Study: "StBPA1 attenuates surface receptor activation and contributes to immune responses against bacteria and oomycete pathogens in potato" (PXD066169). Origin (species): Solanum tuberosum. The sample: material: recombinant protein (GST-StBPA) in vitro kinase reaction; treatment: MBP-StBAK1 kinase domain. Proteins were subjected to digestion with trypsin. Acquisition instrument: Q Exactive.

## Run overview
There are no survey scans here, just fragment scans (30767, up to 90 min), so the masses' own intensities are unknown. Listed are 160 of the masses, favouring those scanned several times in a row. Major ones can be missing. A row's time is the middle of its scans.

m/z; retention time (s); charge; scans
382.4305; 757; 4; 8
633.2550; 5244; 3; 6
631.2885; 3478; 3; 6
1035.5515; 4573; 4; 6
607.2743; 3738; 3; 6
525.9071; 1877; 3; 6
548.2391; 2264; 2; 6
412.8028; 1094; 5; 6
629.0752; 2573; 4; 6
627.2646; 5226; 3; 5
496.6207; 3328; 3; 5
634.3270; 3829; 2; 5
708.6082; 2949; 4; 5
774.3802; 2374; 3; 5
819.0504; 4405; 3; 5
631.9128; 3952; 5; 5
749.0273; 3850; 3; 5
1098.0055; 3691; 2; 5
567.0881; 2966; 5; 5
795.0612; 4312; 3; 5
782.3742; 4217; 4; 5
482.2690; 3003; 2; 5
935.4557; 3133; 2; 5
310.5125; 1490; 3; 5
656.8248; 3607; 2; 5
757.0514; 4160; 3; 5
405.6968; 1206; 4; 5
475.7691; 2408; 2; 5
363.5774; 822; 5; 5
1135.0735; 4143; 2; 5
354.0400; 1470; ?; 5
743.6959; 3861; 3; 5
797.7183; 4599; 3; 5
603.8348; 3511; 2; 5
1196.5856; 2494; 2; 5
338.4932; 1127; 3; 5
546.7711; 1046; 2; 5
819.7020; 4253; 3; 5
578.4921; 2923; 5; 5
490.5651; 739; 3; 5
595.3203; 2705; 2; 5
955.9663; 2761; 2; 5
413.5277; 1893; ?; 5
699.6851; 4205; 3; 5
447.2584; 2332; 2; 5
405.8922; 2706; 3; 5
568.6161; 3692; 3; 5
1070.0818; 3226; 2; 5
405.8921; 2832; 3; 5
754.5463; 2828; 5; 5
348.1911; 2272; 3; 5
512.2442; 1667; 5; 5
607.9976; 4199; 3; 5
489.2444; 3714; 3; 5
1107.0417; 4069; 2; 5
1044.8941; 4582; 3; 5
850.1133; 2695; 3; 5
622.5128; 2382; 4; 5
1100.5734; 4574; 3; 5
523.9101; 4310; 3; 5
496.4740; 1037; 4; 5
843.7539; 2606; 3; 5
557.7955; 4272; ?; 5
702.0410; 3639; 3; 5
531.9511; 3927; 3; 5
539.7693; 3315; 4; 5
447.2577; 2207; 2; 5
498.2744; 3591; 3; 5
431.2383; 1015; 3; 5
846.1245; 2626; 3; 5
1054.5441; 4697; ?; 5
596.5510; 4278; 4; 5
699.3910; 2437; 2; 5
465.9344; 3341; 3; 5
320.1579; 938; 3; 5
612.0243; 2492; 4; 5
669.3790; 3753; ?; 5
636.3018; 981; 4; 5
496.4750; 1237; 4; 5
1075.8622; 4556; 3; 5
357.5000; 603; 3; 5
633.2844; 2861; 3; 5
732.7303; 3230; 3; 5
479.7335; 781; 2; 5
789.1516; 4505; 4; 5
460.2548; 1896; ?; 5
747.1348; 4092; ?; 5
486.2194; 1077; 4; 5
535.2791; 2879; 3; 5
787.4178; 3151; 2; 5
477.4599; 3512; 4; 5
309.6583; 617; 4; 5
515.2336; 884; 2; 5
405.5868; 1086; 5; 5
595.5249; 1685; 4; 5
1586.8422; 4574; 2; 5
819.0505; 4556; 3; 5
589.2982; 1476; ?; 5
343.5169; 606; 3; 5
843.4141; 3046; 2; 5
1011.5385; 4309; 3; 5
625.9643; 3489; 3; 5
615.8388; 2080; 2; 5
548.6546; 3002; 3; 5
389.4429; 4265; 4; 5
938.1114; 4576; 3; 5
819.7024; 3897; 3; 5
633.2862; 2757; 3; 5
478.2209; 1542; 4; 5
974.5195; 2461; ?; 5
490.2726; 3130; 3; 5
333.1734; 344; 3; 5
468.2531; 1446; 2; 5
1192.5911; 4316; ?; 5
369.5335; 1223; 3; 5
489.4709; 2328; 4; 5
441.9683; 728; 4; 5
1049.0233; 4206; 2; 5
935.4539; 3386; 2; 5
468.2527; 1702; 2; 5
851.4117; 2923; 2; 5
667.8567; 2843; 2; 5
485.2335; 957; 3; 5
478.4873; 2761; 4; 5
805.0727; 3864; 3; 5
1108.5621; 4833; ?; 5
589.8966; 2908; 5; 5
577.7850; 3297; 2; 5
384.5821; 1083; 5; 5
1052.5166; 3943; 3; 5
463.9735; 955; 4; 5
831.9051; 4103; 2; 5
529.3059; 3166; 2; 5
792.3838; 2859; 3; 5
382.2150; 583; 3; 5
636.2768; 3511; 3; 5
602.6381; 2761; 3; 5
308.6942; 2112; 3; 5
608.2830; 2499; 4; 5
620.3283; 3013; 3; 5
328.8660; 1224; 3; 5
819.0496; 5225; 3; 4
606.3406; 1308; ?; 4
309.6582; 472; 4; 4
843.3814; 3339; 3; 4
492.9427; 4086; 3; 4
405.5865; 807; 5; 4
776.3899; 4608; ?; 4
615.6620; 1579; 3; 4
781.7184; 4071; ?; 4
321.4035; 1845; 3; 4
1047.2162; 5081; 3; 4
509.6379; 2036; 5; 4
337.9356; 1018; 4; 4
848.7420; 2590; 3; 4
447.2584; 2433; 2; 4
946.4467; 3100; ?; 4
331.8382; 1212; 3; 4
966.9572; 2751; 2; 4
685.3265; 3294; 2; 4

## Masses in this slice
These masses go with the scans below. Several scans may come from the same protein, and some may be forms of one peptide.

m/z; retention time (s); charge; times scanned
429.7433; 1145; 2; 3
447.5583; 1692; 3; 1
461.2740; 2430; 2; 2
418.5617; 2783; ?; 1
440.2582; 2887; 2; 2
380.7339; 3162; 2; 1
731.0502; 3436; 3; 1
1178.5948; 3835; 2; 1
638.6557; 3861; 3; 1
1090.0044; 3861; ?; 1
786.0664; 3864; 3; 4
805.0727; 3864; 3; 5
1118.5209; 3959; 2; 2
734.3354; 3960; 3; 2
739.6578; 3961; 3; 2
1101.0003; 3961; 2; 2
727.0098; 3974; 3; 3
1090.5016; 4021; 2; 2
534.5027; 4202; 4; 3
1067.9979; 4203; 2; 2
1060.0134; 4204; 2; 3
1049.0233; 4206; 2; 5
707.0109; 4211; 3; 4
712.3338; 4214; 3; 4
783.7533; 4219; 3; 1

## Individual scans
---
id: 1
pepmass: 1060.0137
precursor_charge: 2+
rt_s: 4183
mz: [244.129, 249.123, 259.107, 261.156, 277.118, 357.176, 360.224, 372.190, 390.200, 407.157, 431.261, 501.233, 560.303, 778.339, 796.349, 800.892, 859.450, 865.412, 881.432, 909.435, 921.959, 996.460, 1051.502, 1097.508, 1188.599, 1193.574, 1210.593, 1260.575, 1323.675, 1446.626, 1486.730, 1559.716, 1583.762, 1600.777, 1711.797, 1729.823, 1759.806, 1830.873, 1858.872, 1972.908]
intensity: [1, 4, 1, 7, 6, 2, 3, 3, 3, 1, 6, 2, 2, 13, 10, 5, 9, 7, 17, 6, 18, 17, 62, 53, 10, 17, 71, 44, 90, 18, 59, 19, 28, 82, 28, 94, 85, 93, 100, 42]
Peak labels:
261.156 → y(2)
360.224 → y(3)
431.261 → y(4)
560.303 → y(5)
859.450 → y(8)
996.460 → y(9)
1097.508 → y(10)
1210.593 → y(11)
1323.675 → y(12)
1486.730 → y(13)
1600.777 → y(14)
800.892 → y(14)(2+)
1729.823 → y(15)
865.412 → y(15)(2+)
921.959 → y(16)(2+)
277.118 → b(2)
390.200 → b(3)
796.349 → b(6)
909.435 → b(7)
1260.575 → b(10)
1446.626 → b(12)
1559.716 → b(13)
1759.806 → b(15)
1858.872 → b(16)
1972.908 → b(17)
244.129 → y(2)-NH3
1193.574 → y(11)-NH3
1583.762 → y(14)-NH3
1711.797 → y(15)-H2O
259.107 → b(2)-H2O
372.190 → b(3)-H2O
501.233 → b(4)-H2O
778.339 → b(6)-H2O
249.123 → a(2)
1830.873 → a(16)
1051.502 → prec-NH3(2+)
357.176 → internal-LEN
407.157 → internal-ENY
Peptide matches: {"EFLENYLLTDEGLEAVNK + a sodium ion in place of a proton (+21.982 Da) (site open)": 0.90}

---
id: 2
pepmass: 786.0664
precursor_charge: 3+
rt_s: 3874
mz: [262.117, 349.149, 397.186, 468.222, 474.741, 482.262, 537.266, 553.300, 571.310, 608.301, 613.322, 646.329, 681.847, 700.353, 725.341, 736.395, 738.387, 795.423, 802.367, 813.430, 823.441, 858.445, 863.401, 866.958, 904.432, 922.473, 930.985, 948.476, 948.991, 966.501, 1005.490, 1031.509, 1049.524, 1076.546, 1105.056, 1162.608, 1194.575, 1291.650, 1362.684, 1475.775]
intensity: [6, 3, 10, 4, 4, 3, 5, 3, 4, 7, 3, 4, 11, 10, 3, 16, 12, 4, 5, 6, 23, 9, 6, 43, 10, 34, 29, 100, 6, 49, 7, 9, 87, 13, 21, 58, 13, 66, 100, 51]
Peak labels:
537.266 → y(4)
608.301 → y(5)
736.395 → y(6)
948.476 → y(8)
474.741 → y(8)(2+)
1049.524 → y(9)
1162.608 → y(10)
1291.650 → y(11)
646.329 → y(11)(2+)
1362.684 → y(12)
681.847 → y(12)(2+)
1475.775 → y(13)
738.387 → y(13)(2+)
823.441 → y(15)(2+)
866.958 → y(16)(2+)
930.985 → y(17)(2+)
966.501 → y(18)(2+)
1076.546 → y(20)(2+)
1105.056 → y(21)(2+)
262.117 → b(3)
1194.575 → b(12)
1031.509 → y(9)-H2O
858.445 → y(16)-NH3(2+)
922.473 → y(17)-NH3(2+)
863.401 → b(9)-H2O
349.149 → internal-GGYA
Peptide matches: {"FGGYAQSGLLAEITPDKAFQDK": 0.99}

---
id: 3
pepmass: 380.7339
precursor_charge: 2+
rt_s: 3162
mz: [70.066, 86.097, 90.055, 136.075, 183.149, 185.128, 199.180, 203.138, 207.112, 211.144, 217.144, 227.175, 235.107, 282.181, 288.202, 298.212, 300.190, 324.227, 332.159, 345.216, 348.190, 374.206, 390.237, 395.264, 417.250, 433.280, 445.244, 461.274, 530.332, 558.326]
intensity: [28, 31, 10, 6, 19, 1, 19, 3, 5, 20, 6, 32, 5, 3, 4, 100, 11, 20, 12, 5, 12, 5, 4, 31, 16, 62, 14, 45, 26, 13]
Peak labels:
90.055 → y(1)
203.138 → y(2)
300.190 → y(3)
227.175 → b(2)
298.212 → b(3)
461.274 → b(4)
558.326 → b(5)
185.128 → y(2)-H2O
282.181 → y(3)-H2O
445.244 → y(4)-H2O
199.180 → a(2)
433.280 → a(4)
530.332 → a(5)
183.149 → internal-PI-CO
207.112 → internal-AY-CO
211.144 → internal-PI
235.107 → internal-AY
332.159 → internal-AYP
348.190 → internal-IAY
374.206 → internal-YPI
70.066 → P immonium
86.097 → L/I immonium
136.075 → Y immonium
Peptide matches: {"LIAYPIA": 0.98}

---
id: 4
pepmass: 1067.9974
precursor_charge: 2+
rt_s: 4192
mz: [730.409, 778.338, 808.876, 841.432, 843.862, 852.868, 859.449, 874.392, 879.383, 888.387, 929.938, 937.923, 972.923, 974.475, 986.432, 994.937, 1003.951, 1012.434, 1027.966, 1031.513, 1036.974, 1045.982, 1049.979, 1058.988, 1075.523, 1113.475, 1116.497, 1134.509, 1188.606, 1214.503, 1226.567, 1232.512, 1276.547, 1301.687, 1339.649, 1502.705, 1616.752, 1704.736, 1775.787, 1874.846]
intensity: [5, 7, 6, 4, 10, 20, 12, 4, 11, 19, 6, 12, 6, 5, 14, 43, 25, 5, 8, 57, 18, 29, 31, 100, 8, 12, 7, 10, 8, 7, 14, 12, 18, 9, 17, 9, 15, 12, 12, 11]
Against scan 1, the neutral mass is about 15.97 Da heavier. Shared peaks include that scan's y(8). Moved by the same mass: scan 1's b(10) to 1276.547, b(15) to 1775.787, b(16) to 1874.846, y(9) to 1012.434, y(10) to 1113.475.
Peak labels:
730.409 → y(7)
859.449 → y(8)
1012.434 → y(9)
1113.475 → y(10)
1226.567 → y(11)
1339.649 → y(12)
1502.705 → y(13)
1616.752 → y(14)
808.876 → y(14)(2+)
929.938 → y(16)(2+)
1276.547 → b(10)
1704.736 → b(14)
1775.787 → b(15)
1874.846 → b(16)
841.432 → y(8)-H2O
778.338 → b(6)-H2O
1058.988 → prec-H2O(2+)
Peptide matches: {"EFLENYLLTDEGLEAVNK with a calcium ion in place of two protons (+37.947 Da) (unlocalised)": 0.90}

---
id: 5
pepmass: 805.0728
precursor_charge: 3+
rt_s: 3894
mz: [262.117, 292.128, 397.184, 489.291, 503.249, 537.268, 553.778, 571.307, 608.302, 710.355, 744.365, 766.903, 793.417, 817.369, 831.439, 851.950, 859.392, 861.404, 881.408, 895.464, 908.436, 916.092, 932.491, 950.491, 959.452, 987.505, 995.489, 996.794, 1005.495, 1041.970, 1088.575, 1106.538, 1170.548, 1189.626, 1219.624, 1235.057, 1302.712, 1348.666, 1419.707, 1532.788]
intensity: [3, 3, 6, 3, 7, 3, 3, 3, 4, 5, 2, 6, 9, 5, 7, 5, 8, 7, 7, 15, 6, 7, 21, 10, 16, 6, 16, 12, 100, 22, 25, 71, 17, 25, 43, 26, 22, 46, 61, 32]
Relative to scan 2, the neutral mass is about 57.02 Da heavier. Shared peaks include that scan's b(3), y(4) and y(5). Moved by the same mass, divided by the ion's charge: scan 2's y(6) to 793.417, y(8) to 1005.495, y(8)(2+) to 503.249, y(9) to 1106.538, y(10) to 1219.624.
Peak labels:
537.268 → y(4)
608.302 → y(5)
793.417 → y(6)
908.436 → y(7)
1005.495 → y(8)
503.249 → y(8)(2+)
1106.538 → y(9)
553.778 → y(9)(2+)
1219.624 → y(10)
1348.666 → y(11)
1419.707 → y(12)
710.355 → y(12)(2+)
1532.788 → y(13)
766.903 → y(13)(2+)
851.950 → y(15)(2+)
895.464 → y(16)(2+)
262.117 → b(3)
881.408 → b(9)
950.491 → y(17)-H2O(2+)
292.128 → internal-GYA
744.365 → internal-PDK[Carbamidomethyl]AFQ
Peptide matches: {"FGGYAQSGLLAEITPDK[Carbamidomethyl]AFQDK": 0.90}

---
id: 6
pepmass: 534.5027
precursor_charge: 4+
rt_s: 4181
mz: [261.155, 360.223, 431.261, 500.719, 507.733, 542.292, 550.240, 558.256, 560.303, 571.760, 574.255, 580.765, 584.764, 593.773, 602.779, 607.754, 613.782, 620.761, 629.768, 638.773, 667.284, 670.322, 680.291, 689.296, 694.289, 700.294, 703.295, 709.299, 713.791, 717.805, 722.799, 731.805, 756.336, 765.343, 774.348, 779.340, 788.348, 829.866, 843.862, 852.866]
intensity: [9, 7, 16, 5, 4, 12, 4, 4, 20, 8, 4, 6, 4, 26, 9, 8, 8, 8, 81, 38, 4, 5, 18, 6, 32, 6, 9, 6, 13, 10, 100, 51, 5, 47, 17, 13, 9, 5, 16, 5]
Peak labels:
261.155 → y(2)
360.223 → y(3)
431.261 → y(4)
560.303 → y(5)
613.782 → y(11)(2+)
670.322 → y(12)(2+)
542.292 → y(5)-H2O
Peptide matches: {"EFLENYLLTDEGLEAVNK, carrying a calcium ion in place of two protons (+37.947 Da) at an undetermined site": 0.40, "other": 0.60}

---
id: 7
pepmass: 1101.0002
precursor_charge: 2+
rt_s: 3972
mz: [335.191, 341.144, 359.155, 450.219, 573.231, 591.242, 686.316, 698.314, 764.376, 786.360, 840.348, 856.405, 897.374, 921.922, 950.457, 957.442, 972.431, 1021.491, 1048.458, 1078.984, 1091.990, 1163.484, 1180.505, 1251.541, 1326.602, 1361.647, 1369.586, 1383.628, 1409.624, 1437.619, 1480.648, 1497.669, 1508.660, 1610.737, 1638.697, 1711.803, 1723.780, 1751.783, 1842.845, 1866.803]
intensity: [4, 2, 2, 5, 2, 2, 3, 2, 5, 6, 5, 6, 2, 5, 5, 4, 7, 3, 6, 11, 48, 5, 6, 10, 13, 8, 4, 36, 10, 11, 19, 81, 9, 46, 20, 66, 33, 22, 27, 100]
Peak labels: -
Peptide matches: unknown

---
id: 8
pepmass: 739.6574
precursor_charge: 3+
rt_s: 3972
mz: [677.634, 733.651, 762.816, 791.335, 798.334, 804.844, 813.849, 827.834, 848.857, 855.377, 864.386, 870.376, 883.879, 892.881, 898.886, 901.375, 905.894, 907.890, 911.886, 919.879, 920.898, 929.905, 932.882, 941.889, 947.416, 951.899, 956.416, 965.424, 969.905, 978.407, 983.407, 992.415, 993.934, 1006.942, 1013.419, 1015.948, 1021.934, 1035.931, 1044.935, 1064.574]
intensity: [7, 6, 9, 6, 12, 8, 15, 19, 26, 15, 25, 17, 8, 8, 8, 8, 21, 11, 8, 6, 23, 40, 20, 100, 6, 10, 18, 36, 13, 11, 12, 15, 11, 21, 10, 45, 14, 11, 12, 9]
Peak labels: -
Peptide matches: unknown

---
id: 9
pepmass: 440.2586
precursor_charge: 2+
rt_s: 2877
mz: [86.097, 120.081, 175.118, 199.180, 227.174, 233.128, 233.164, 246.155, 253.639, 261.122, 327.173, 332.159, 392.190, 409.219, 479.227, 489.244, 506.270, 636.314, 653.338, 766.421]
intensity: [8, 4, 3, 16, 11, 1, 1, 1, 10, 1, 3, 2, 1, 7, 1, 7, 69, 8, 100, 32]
Peak labels:
175.118 → y(1)
506.270 → y(4)
253.639 → y(4)(2+)
653.338 → y(5)
327.173 → y(5)(2+)
766.421 → y(6)
227.174 → b(2)
489.244 → y(4)-NH3
636.314 → y(5)-NH3
199.180 → a(2)
332.159 → internal-IMS
479.227 → internal-FIMS
86.097 → L/I immonium
120.081 → F immonium
Peptide matches: {"ILFIMSR": 0.90, "LLPAFYR": 0.10}
From: Gag-pol polyprotein (M1DAH2)

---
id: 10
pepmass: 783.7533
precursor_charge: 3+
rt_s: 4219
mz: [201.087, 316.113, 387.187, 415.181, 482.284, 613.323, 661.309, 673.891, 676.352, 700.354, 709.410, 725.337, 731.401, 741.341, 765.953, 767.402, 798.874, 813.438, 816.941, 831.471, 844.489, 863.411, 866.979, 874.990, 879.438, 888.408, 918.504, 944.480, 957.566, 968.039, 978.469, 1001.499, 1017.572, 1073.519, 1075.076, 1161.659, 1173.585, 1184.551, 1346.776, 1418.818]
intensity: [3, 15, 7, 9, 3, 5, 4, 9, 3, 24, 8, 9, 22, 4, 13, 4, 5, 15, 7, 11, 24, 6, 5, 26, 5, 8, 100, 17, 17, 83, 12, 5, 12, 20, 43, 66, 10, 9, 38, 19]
Peak labels: -
Peptide matches: unassigned

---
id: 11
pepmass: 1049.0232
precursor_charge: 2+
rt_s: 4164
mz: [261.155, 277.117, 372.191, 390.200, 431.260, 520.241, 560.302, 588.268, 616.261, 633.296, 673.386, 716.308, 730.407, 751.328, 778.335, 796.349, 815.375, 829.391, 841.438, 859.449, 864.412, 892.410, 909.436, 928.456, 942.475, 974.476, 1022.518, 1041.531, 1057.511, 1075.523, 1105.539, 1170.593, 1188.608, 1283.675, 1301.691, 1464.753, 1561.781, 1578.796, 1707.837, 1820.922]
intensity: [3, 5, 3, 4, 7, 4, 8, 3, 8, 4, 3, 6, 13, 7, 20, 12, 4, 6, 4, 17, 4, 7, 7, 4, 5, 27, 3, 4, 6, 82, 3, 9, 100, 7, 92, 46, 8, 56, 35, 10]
Relative to scan 1, the neutral mass is about 21.98 Da lighter. Shared peaks include scan 1's b(2), b(3), b(6), b(7), y(2), y(4), y(5) and y(8). Moved by the same mass: that scan's y(9) to 974.476, y(10) to 1075.523, y(11) to 1188.608, y(12) to 1301.691, y(13) to 1464.753.
Peak labels:
261.155 → y(2)
431.260 → y(4)
560.302 → y(5)
673.386 → y(6)
730.407 → y(7)
859.449 → y(8)
974.476 → y(9)
1075.523 → y(10)
1188.608 → y(11)
1301.691 → y(12)
1464.753 → y(13)
1578.796 → y(14)
1707.837 → y(15)
1820.922 → y(16)
277.117 → b(2)
390.200 → b(3)
796.349 → b(6)
909.436 → b(7)
1022.518 → b(8)
841.438 → y(8)-H2O
1057.511 → y(10)-H2O
1170.593 → y(11)-H2O
1283.675 → y(12)-H2O
1561.781 → y(14)-NH3
372.191 → b(3)-H2O
616.261 → b(5)-NH3
778.335 → b(6)-H2O
892.410 → b(7)-NH3
520.241 → internal-LENY
Peptide matches: {"EFLENYLLTDEGLEAVNK": 0.99}

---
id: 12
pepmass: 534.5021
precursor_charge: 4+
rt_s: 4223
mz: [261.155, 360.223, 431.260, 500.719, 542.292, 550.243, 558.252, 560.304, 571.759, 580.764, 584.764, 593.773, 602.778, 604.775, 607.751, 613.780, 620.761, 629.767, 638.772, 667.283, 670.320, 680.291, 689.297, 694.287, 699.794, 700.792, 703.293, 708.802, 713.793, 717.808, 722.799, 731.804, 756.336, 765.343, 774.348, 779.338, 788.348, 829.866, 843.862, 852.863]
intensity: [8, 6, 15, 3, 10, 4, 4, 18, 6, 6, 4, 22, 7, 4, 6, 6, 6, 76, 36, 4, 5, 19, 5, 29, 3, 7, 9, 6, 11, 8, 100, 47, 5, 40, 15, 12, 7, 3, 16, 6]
Peak labels:
261.155 → y(2)
360.223 → y(3)
431.260 → y(4)
560.304 → y(5)
613.780 → y(11)(2+)
670.320 → y(12)(2+)
542.292 → y(5)-H2O
604.775 → y(11)-H2O(2+)
Peptide matches: {"EFLENYLLTDEGLEAVNK with a calcium ion in place of two protons (+37.947 Da); the site is not settled": 0.40, "other": 0.60}

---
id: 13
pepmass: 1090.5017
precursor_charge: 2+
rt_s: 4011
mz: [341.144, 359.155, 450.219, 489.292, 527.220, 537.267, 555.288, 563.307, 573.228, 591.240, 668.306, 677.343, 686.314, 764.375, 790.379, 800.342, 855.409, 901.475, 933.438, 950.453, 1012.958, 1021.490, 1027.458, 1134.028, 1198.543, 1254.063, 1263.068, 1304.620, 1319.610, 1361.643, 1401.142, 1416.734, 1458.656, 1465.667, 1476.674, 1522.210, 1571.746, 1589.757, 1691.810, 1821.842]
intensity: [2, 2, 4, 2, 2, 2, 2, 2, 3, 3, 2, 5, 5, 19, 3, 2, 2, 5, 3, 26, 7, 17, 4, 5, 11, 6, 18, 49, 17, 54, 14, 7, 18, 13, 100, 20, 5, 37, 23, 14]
Peak labels:
450.219 → y(4)
563.307 → y(5)
677.343 → y(6)
764.375 → y(7)
950.453 → y(8)
1021.490 → y(9)
1304.620 → y(11)
1361.643 → y(12)
1476.674 → y(13)
1589.757 → y(14)
1821.842 → y(16)
359.155 → b(4)
591.240 → b(6)
1458.656 → y(13)-H2O
1571.746 → y(14)-H2O
341.144 → b(4)-H2O
573.228 → b(6)-H2O
686.314 → b(7)-H2O
Peptide matches: {"GETAMTIN[Deamidated]GPWAWSNIDTSK": 0.99}

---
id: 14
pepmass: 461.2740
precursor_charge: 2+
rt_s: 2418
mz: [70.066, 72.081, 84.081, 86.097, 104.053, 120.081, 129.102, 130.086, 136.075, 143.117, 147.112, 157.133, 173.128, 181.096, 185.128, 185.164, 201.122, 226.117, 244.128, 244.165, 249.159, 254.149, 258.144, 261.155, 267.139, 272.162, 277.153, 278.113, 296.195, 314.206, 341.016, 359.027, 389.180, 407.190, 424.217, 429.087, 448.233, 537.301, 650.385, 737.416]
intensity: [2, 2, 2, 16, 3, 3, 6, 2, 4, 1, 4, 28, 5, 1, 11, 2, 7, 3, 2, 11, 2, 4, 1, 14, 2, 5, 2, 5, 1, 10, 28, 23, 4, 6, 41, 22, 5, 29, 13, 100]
Peak labels:
147.112 → y(1)
261.155 → y(2)
424.217 → y(3)
537.301 → y(4)
650.385 → y(5)
737.416 → y(6)
185.128 → b(2)
272.162 → b(3)
129.102 → y(1)-H2O
130.086 → y(1)-NH3
244.128 → y(2)-NH3
407.190 → y(3)-NH3
254.149 → b(3)-H2O
157.133 → a(2)
244.165 → a(3)
173.128 → internal-LS-CO
201.122 → internal-LS
249.159 → internal-IY-CO
277.153 → internal-IY
278.113 → internal-YN
296.195 → internal-LSL-H2O
314.206 → internal-LSL
84.081 → K-NH3 immonium
86.097 → L/I immonium
136.075 → Y immonium
Peptide matches: {"ALSLIYNK": 0.99}

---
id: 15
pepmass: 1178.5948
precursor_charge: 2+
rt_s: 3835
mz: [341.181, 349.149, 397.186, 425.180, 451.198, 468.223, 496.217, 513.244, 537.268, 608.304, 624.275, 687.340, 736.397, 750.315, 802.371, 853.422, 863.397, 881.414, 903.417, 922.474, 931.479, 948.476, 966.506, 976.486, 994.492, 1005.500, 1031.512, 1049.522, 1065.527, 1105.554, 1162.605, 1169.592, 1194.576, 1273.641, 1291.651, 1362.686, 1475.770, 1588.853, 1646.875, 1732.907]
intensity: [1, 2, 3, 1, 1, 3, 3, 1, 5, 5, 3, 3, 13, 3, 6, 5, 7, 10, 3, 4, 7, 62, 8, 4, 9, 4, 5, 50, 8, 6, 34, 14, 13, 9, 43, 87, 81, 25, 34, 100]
Same neutral mass as scan 2, in a different charge state. Shared peaks include scan 2's y(6), y(8), y(9), y(10), y(11), y(12), y(13) and y(18)(2+).
Peak labels:
537.268 → y(4)
608.304 → y(5)
736.397 → y(6)
948.476 → y(8)
1049.522 → y(9)
1162.605 → y(10)
1291.651 → y(11)
1362.686 → y(12)
1475.770 → y(13)
1588.853 → y(14)
1732.907 → y(16)
966.506 → y(18)(2+)
425.180 → b(4)
496.217 → b(5)
624.275 → b(6)
881.414 → b(9)
994.492 → b(10)
1065.527 → b(11)
1194.576 → b(12)
1031.512 → y(9)-H2O
1273.641 → y(11)-H2O
922.474 → y(17)-NH3(2+)
750.315 → b(8)-H2O
863.397 → b(9)-H2O
976.486 → b(10)-H2O
397.186 → a(4)
468.223 → a(5)
853.422 → a(9)
1169.592 → prec-H2O(2+)
341.181 → internal-PDK
349.149 → internal-GGYA
687.340 → internal-PDKAFQ
Peptide matches: {"FGGYAQSGLLAEITPDKAFQDK": 0.99}

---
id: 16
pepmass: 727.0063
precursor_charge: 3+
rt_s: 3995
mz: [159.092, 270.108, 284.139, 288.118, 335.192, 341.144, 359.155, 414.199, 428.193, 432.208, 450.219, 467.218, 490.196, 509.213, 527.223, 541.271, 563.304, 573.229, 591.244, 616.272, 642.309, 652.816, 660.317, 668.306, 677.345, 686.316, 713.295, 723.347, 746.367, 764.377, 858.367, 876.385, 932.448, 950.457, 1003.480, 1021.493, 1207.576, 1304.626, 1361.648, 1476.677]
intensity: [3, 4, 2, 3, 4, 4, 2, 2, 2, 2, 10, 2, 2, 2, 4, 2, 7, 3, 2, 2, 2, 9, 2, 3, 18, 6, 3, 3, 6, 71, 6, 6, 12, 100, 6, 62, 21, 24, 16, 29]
Relative to scan 13, the neutral mass is about 0.99 Da lighter. Shared peaks include scan 13's y(4), y(5), y(6), y(7), y(8), y(9), y(11) and y(12).
Peak labels:
335.192 → y(3)
450.219 → y(4)
563.304 → y(5)
677.345 → y(6)
764.377 → y(7)
950.457 → y(8)
1021.493 → y(9)
1207.576 → y(10)
1304.626 → y(11)
652.816 → y(11)(2+)
1361.648 → y(12)
288.118 → b(3)
359.155 → b(4)
490.196 → b(5)
591.244 → b(6)
159.092 → y(3)-H2O(2+)
432.208 → y(4)-H2O
660.317 → y(6)-NH3
746.367 → y(7)-H2O
932.448 → y(8)-H2O
467.218 → y(8)-NH3(2+)
1003.480 → y(9)-H2O
270.108 → b(3)-H2O
341.144 → b(4)-H2O
573.229 → b(6)-H2O
686.316 → b(7)-H2O
858.367 → b(9)-NH3
284.139 → internal-PW
Peptide matches: {"GETAMTINGPWAWSNIDTSK": 0.99}

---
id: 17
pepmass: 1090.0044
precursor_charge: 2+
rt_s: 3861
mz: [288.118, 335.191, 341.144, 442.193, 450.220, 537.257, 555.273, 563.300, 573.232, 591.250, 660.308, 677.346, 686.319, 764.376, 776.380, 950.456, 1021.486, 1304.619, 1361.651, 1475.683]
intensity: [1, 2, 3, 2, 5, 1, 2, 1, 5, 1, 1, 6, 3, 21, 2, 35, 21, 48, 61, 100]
Same neutral mass as scan 16, at another charge, but 2 min earlier. Recurring here: scan 16's y(4), y(5), y(6), y(7), y(8), y(9), y(11) and y(12).
Peak labels:
335.191 → y(3)
450.220 → y(4)
563.300 → y(5)
677.346 → y(6)
764.376 → y(7)
950.456 → y(8)
1021.486 → y(9)
1304.619 → y(11)
1361.651 → y(12)
1475.683 → y(13)
288.118 → b(3)
591.250 → b(6)
660.308 → y(6)-NH3
341.144 → b(4)-H2O
573.232 → b(6)-H2O
686.319 → b(7)-H2O
Peptide matches: {"GETAMTINGPWAWSNIDTSK": 0.90}

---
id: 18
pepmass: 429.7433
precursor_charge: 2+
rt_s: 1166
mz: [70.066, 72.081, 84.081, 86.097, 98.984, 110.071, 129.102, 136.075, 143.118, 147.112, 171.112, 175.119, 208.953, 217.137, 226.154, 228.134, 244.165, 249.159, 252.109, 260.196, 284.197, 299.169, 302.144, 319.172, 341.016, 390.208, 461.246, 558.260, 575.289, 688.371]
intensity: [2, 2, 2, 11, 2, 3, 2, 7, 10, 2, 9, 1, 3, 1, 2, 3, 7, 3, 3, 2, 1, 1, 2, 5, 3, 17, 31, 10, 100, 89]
Peak labels:
175.119 → y(1)
319.172 → y(3)
390.208 → y(4)
461.246 → y(5)
575.289 → y(6)
688.371 → y(7)
171.112 → b(2)
284.197 → b(3)
302.144 → y(3)-NH3
558.260 → y(6)-NH3
143.118 → a(2)
228.134 → internal-IN
299.169 → internal-INA
72.081 → V immonium
86.097 → L/I immonium
Peptide matches: {"AVINAASGR": 0.99}

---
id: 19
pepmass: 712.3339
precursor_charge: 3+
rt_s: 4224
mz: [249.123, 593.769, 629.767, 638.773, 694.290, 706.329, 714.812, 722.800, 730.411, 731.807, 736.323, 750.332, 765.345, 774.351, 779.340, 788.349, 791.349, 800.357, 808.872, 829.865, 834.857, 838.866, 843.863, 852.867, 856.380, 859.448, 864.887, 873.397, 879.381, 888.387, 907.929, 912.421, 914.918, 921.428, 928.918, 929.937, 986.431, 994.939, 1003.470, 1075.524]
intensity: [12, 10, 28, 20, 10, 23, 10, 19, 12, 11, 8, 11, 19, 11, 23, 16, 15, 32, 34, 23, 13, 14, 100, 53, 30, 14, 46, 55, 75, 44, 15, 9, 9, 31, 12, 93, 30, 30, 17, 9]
Peak labels:
730.411 → y(7)
859.448 → y(8)
808.872 → y(14)(2+)
873.397 → y(15)(2+)
929.937 → y(16)(2+)
1003.470 → y(17)(2+)
800.357 → y(14)-NH3(2+)
864.887 → y(15)-NH3(2+)
921.428 → y(16)-NH3(2+)
249.123 → a(2)
706.329 → prec-H2O(3+)
Peptide matches: {"EFLENYLLTDEGLEAVNK with a calcium ion in place of two protons (+37.947 Da); the site is not settled": 0.40, "other": 0.60}

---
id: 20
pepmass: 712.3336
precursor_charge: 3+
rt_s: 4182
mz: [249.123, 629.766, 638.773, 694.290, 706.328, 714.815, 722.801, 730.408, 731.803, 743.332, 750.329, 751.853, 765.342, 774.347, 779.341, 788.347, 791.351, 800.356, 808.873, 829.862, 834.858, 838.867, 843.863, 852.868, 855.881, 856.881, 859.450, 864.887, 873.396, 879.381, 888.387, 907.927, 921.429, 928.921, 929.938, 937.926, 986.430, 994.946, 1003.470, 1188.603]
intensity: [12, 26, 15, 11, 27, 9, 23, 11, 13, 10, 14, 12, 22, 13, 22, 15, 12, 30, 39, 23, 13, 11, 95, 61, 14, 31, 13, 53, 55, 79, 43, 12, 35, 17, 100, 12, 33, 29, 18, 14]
Peak labels: -
Peptide matches: no reliable match

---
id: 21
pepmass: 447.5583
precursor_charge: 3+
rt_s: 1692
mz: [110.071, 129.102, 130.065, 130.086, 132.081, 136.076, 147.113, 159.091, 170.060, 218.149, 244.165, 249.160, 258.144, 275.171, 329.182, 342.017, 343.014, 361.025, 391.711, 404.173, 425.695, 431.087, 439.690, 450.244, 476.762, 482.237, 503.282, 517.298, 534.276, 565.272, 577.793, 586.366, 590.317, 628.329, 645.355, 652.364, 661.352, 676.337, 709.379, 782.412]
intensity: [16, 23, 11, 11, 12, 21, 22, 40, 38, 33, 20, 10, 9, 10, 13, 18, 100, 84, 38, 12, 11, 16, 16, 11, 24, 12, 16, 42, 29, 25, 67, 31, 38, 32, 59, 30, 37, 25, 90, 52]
Peak labels:
147.113 → y(1)
218.149 → y(2)
517.298 → y(5)
645.355 → y(6)
782.412 → y(7)
391.711 → y(7)(2+)
476.762 → y(9)(2+)
534.276 → y(10)(2+)
577.793 → y(11)(2+)
129.102 → y(1)-H2O
130.086 → y(1)-NH3
329.182 → y(3)-H2O
628.329 → y(6)-NH3
404.173 → b(7)-NH3(2+)
439.690 → b(8)-NH3(2+)
450.244 → internal-LHQA
110.071 → H immonium
159.091 → W immonium
Peptide matches: {"WSDGLHQAVEAK": 0.90, "WSDGIHQAVEAK": 0.10}

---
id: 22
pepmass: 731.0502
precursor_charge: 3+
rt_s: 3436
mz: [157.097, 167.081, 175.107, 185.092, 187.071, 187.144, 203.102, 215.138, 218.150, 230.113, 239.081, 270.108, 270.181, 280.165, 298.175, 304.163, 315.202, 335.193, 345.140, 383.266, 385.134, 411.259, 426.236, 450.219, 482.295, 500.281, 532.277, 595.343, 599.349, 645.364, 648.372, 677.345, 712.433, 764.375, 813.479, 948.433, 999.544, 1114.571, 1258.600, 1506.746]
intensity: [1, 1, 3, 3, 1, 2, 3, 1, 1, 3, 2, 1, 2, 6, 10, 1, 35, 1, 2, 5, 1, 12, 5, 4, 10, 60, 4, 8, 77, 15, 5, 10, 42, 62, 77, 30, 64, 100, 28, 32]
Peak labels: -
Peptide matches: not identified
Some peaks fit a peptide that may have been co-isolated: TTPSIIAYTQDGETLVGQPAK (3+, m/z 730.71): b(2) 203.102, y(2) 218.150, y(3) 315.202, y(5) 500.281, y(6) 599.349, y(7) 712.433, y(8) 813.479, y(10) 999.544, y(11) 1114.571, y(14) 1506.746

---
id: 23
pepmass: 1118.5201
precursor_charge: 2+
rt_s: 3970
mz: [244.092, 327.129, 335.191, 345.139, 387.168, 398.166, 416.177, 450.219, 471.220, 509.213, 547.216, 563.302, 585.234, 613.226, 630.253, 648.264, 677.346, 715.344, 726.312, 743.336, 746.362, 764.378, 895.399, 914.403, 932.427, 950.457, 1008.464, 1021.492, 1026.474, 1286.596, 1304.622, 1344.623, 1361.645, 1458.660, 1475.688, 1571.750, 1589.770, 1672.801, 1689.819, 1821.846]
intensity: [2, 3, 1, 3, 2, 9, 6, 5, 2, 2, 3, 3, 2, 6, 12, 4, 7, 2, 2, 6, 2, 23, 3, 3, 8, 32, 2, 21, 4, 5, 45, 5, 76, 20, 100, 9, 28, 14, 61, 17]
Peak labels:
335.191 → y(3)
450.219 → y(4)
563.302 → y(5)
677.346 → y(6)
764.378 → y(7)
950.457 → y(8)
1021.492 → y(9)
1304.622 → y(11)
1361.645 → y(12)
1475.688 → y(13)
1689.819 → y(15)
244.092 → b(2)
345.139 → b(3)
416.177 → b(4)
547.216 → b(5)
648.264 → b(6)
746.362 → y(7)-H2O
1344.623 → y(12)-NH3
1458.660 → y(13)-NH3
1571.750 → y(14)-NH3
1672.801 → y(15)-NH3
327.129 → b(3)-H2O
398.166 → b(4)-H2O
630.253 → b(6)-H2O
743.336 → b(7)-H2O
914.403 → b(9)-H2O
Peptide matches: {"[Carbamidomethyl]-GETAMTINGPWAWSNIDTSK": 0.35, "GE[Carbamidomethyl]TAMTINGPWAWSNIDTSK": 0.35, "other": 0.30}

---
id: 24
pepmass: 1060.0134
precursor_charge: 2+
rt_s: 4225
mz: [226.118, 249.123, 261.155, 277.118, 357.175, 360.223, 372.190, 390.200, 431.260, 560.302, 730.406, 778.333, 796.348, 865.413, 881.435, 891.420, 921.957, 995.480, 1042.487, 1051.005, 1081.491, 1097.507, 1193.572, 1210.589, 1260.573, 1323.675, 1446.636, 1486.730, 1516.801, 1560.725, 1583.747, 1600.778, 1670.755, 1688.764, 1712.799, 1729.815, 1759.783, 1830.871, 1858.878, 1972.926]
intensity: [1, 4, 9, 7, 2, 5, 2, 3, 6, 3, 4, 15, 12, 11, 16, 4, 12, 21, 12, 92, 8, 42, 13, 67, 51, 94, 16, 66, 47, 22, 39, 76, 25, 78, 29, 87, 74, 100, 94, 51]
The same precursor as scan 1. A modification may sit on another residue here, which would move the fragments between the two sites. The peaks in common include scan 1's y(10), y(11), y(12), y(13), y(14), y(15), y(15)(2+) and y(16)(2+).
Peak labels:
261.155 → y(2)
360.223 → y(3)
431.260 → y(4)
560.302 → y(5)
730.406 → y(7)
881.435 → y(8)
1097.507 → y(10)
1210.589 → y(11)
1323.675 → y(12)
1486.730 → y(13)
1600.778 → y(14)
1729.815 → y(15)
865.413 → y(15)(2+)
921.957 → y(16)(2+)
995.480 → y(17)(2+)
277.118 → b(2)
390.200 → b(3)
796.348 → b(6)
1446.636 → b(12)
1688.764 → b(14)
1759.783 → b(15)
1858.878 → b(16)
1972.926 → b(17)
1193.572 → y(11)-NH3
1583.747 → y(14)-NH3
1712.799 → y(15)-NH3
372.190 → b(3)-H2O
778.333 → b(6)-H2O
891.420 → b(7)-H2O
1670.755 → b(14)-H2O
249.123 → a(2)
1830.871 → a(16)
1051.005 → prec-H2O(2+)
357.175 → internal-LEN
Peptide matches: {"EFLENYLLTDEGLEAVNK and a sodium ion in place of a proton (+21.982 Da), position not fixed by the fragments": 0.90}

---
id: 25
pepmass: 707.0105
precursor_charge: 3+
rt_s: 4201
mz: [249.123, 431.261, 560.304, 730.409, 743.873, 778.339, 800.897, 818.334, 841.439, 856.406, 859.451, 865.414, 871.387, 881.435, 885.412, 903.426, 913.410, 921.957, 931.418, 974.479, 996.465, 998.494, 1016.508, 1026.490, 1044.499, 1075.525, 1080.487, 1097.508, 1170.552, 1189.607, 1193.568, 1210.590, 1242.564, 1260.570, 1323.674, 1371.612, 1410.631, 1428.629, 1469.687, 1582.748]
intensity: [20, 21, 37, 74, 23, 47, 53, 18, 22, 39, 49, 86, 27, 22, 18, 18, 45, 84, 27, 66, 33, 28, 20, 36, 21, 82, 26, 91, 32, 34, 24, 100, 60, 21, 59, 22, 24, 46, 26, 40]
The same neutral mass as scan 24, at another charge and at about the same time. A modification may sit on another residue here, which would move the fragments between the two sites. Shared peaks include scan 24's y(4), y(5), y(7), y(10), y(11), y(12), y(15)(2+) and y(16)(2+).
Peak labels:
431.261 → y(4)
560.304 → y(5)
730.409 → y(7)
859.451 → y(8)
996.465 → y(9)
1097.508 → y(10)
1210.590 → y(11)
1323.674 → y(12)
743.873 → y(13)(2+)
800.897 → y(14)(2+)
865.414 → y(15)(2+)
921.957 → y(16)(2+)
1260.570 → b(10)
841.439 → y(8)-H2O
1080.487 → y(10)-NH3
1193.568 → y(11)-NH3
856.406 → y(15)-H2O(2+)
778.339 → b(6)-H2O
1242.564 → b(10)-H2O
1371.612 → b(11)-H2O
1428.629 → b(12)-H2O
249.123 → a(2)
Peptide matches: {"EFLENYLLTDEGLEAVNK with a sodium ion in place of a proton (+21.982 Da); the site is not settled": 0.90}

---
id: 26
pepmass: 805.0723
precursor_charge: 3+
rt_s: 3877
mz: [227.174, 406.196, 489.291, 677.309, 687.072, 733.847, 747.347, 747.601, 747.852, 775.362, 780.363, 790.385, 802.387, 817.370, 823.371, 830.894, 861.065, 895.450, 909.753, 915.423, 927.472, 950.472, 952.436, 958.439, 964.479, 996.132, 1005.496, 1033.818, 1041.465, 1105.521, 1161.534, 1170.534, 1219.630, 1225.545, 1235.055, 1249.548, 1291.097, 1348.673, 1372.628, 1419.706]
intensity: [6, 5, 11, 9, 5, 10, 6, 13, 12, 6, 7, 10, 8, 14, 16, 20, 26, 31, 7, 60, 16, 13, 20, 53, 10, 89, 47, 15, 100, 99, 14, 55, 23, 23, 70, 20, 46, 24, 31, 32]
Peak labels:
1005.496 → y(8)
1219.630 → y(10)
1348.673 → y(11)
1419.706 → y(12)
Peptide matches: {"FGGYAQSGLLAEITPDK[Carbamidomethyl]AFQDK": 0.25, "FGGYAQSGLLAEITPD[Carbamidomethyl]KAFQDK": 0.05, "FGGYAQSGLLAEITPDKAFQD[Carbamidomethyl]K": 0.05, "other": 0.65}

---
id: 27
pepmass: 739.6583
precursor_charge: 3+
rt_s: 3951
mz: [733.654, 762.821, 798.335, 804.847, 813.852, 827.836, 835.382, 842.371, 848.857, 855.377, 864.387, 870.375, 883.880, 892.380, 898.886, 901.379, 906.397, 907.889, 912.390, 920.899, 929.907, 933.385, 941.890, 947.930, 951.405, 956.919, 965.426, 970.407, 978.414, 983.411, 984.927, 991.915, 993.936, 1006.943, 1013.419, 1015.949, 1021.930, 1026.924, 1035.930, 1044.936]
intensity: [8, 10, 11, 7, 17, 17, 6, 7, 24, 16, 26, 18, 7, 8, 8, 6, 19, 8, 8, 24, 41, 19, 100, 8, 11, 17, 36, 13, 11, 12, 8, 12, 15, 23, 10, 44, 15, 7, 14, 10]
Peak labels:
864.387 → y(15)(2+)
929.907 → y(16)(2+)
965.426 → y(17)(2+)
1015.949 → y(18)(2+)
855.377 → y(15)-H2O(2+)
920.899 → y(16)-H2O(2+)
956.919 → y(17)-NH3(2+)
1006.943 → y(18)-H2O(2+)
733.654 → prec-H2O(3+)
Peptide matches: {"GETAMTINGPWAWSNIDTSK with a calcium ion in place of two protons (+37.947 Da); the site is not settled": 0.30, "other": 0.70}

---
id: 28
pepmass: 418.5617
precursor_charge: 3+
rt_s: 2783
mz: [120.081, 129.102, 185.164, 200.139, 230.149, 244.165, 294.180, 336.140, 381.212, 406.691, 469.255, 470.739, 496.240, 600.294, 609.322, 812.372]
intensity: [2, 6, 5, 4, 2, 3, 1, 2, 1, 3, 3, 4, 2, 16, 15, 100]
Peak labels:
470.739 → y(8)(2+)
129.102 → b(2)(2+)
812.372 → b(7)
406.691 → b(7)(2+)
496.240 → b(9)-NH3(2+)
Peptide matches: {"KKGMHDDVPVK": 0.25, "other": 0.75}
From: Ubiquitin-like protease family profile domain-containing protein (KY290_013808, A0ABQ7VMS8), if the peptide is right

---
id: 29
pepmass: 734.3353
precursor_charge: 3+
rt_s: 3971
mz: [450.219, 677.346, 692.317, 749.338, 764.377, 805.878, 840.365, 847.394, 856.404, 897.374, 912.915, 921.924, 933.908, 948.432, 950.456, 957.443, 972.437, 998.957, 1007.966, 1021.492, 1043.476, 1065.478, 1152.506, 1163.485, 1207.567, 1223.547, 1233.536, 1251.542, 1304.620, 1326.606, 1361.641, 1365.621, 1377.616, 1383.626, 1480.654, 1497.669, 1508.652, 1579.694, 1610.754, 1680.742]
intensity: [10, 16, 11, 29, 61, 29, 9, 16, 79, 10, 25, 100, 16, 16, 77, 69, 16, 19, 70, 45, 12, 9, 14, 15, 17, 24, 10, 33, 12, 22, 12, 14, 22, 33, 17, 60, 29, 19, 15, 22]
Peak labels: -
Peptide matches: no reliable match

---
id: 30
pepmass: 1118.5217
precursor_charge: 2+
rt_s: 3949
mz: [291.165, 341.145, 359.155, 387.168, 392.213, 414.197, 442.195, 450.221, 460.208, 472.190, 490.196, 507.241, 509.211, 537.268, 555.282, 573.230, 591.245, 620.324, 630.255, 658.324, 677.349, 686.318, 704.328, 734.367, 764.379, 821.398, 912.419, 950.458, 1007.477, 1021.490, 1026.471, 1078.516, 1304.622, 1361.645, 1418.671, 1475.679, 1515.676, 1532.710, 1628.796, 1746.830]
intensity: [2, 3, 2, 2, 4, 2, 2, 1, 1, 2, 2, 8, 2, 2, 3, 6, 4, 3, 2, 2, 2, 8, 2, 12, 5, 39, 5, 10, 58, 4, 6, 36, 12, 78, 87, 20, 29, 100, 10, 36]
Peak labels: -
Peptide matches: no reliable match

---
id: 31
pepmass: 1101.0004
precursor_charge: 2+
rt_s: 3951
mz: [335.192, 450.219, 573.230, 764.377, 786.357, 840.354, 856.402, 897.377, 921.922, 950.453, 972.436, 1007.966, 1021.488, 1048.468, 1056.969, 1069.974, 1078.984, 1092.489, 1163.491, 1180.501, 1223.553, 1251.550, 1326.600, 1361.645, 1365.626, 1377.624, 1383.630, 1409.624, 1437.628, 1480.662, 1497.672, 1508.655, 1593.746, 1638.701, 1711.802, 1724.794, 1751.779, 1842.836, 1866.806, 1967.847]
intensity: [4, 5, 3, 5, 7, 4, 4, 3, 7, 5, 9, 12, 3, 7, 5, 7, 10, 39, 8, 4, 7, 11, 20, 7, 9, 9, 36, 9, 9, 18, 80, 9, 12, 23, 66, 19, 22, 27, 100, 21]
Peak labels: -
Peptide matches: unassigned

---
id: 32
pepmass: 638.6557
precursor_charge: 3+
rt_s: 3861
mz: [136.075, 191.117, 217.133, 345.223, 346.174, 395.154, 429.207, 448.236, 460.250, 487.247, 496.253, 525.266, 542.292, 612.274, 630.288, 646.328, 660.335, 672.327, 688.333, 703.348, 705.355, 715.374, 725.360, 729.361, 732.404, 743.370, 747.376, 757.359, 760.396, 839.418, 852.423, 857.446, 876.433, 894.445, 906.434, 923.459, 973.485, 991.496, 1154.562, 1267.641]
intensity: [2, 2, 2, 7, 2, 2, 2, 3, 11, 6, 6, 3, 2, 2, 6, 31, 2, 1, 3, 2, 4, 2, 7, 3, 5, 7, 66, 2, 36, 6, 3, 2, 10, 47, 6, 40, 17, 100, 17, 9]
Peak labels:
345.223 → y(3)
460.250 → y(4)
646.328 → y(5)
747.376 → y(6)
894.445 → y(7)
991.496 → y(8)
496.253 → y(8)(2+)
1154.562 → y(9)
1267.641 → y(10)
760.396 → b(6)
923.459 → b(7)
729.361 → y(6)-H2O
876.433 → y(7)-H2O
973.485 → y(8)-H2O
487.247 → y(8)-H2O(2+)
630.288 → b(5)-NH3
743.370 → b(6)-NH3
906.434 → b(7)-NH3
732.404 → a(6)
346.174 → internal-PFT
136.075 → Y immonium
Peptide matches: {"[Carbamidomethyl]-AFQDKLYPFTWDAVR": 0.60, "AFQDK[Carbamidomethyl]LYPFTWDAVR": 0.10, "other": 0.30}

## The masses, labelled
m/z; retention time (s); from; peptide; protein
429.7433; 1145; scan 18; AVINAASGR; -
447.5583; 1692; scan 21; WSDGLHQAVEAK; -
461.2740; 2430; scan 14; ALSLIYNK; -
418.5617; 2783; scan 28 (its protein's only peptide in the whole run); KKGMHDDVPVK (only a guess); Ubiquitin-like protease family profile domain-containing protein (A0ABQ7VMS8), if the peptide is right (rests on one peptide)
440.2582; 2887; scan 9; ILFIMSR; Gag-pol polyprotein (M1DAH2)
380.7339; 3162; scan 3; LIAYPIA; -
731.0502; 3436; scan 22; no label; -
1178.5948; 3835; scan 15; FGGYAQSGLLAEITPDKAFQDK; -
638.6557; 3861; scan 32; [Carbamidomethyl]-AFQDKLYPFTWDAVR (uncertain); -
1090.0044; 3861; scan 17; GETAMTINGPWAWSNIDTSK; -
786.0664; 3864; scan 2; FGGYAQSGLLAEITPDKAFQDK; -
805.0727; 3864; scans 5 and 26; FGGYAQSGLLAEITPDK[Carbamidomethyl]AFQDK; -
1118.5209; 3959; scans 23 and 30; [Carbamidomethyl]-GETAMTINGPWAWSNIDTSK (only a guess); -
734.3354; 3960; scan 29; no label; -
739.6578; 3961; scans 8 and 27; GETAMTINGPWAWSNIDTSK plus a calcium ion in place of two protons (+37.947 Da), site not determined (only a guess); -
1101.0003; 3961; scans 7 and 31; no label; -
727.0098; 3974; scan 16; GETAMTINGPWAWSNIDTSK; -
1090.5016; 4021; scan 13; GETAMTIN[Deamidated]GPWAWSNIDTSK; -
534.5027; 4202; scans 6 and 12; EFLENYLLTDEGLEAVNK + a calcium ion in place of two protons (+37.947 Da) (site open) (only a guess); -
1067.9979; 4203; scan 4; EFLENYLLTDEGLEAVNK, carrying a calcium ion in place of two protons (+37.947 Da) at an undetermined site; -
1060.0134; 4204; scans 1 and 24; EFLENYLLTDEGLEAVNK, carrying a sodium ion in place of a proton (+21.982 Da) at an undetermined site; -
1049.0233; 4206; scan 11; EFLENYLLTDEGLEAVNK; -
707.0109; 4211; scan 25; EFLENYLLTDEGLEAVNK with a sodium ion in place of a proton (+21.982 Da); the site is not settled; -
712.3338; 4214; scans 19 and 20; EFLENYLLTDEGLEAVNK, carrying a calcium ion in place of two protons (+37.947 Da) at an undetermined site (only a guess); -
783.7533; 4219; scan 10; no label; -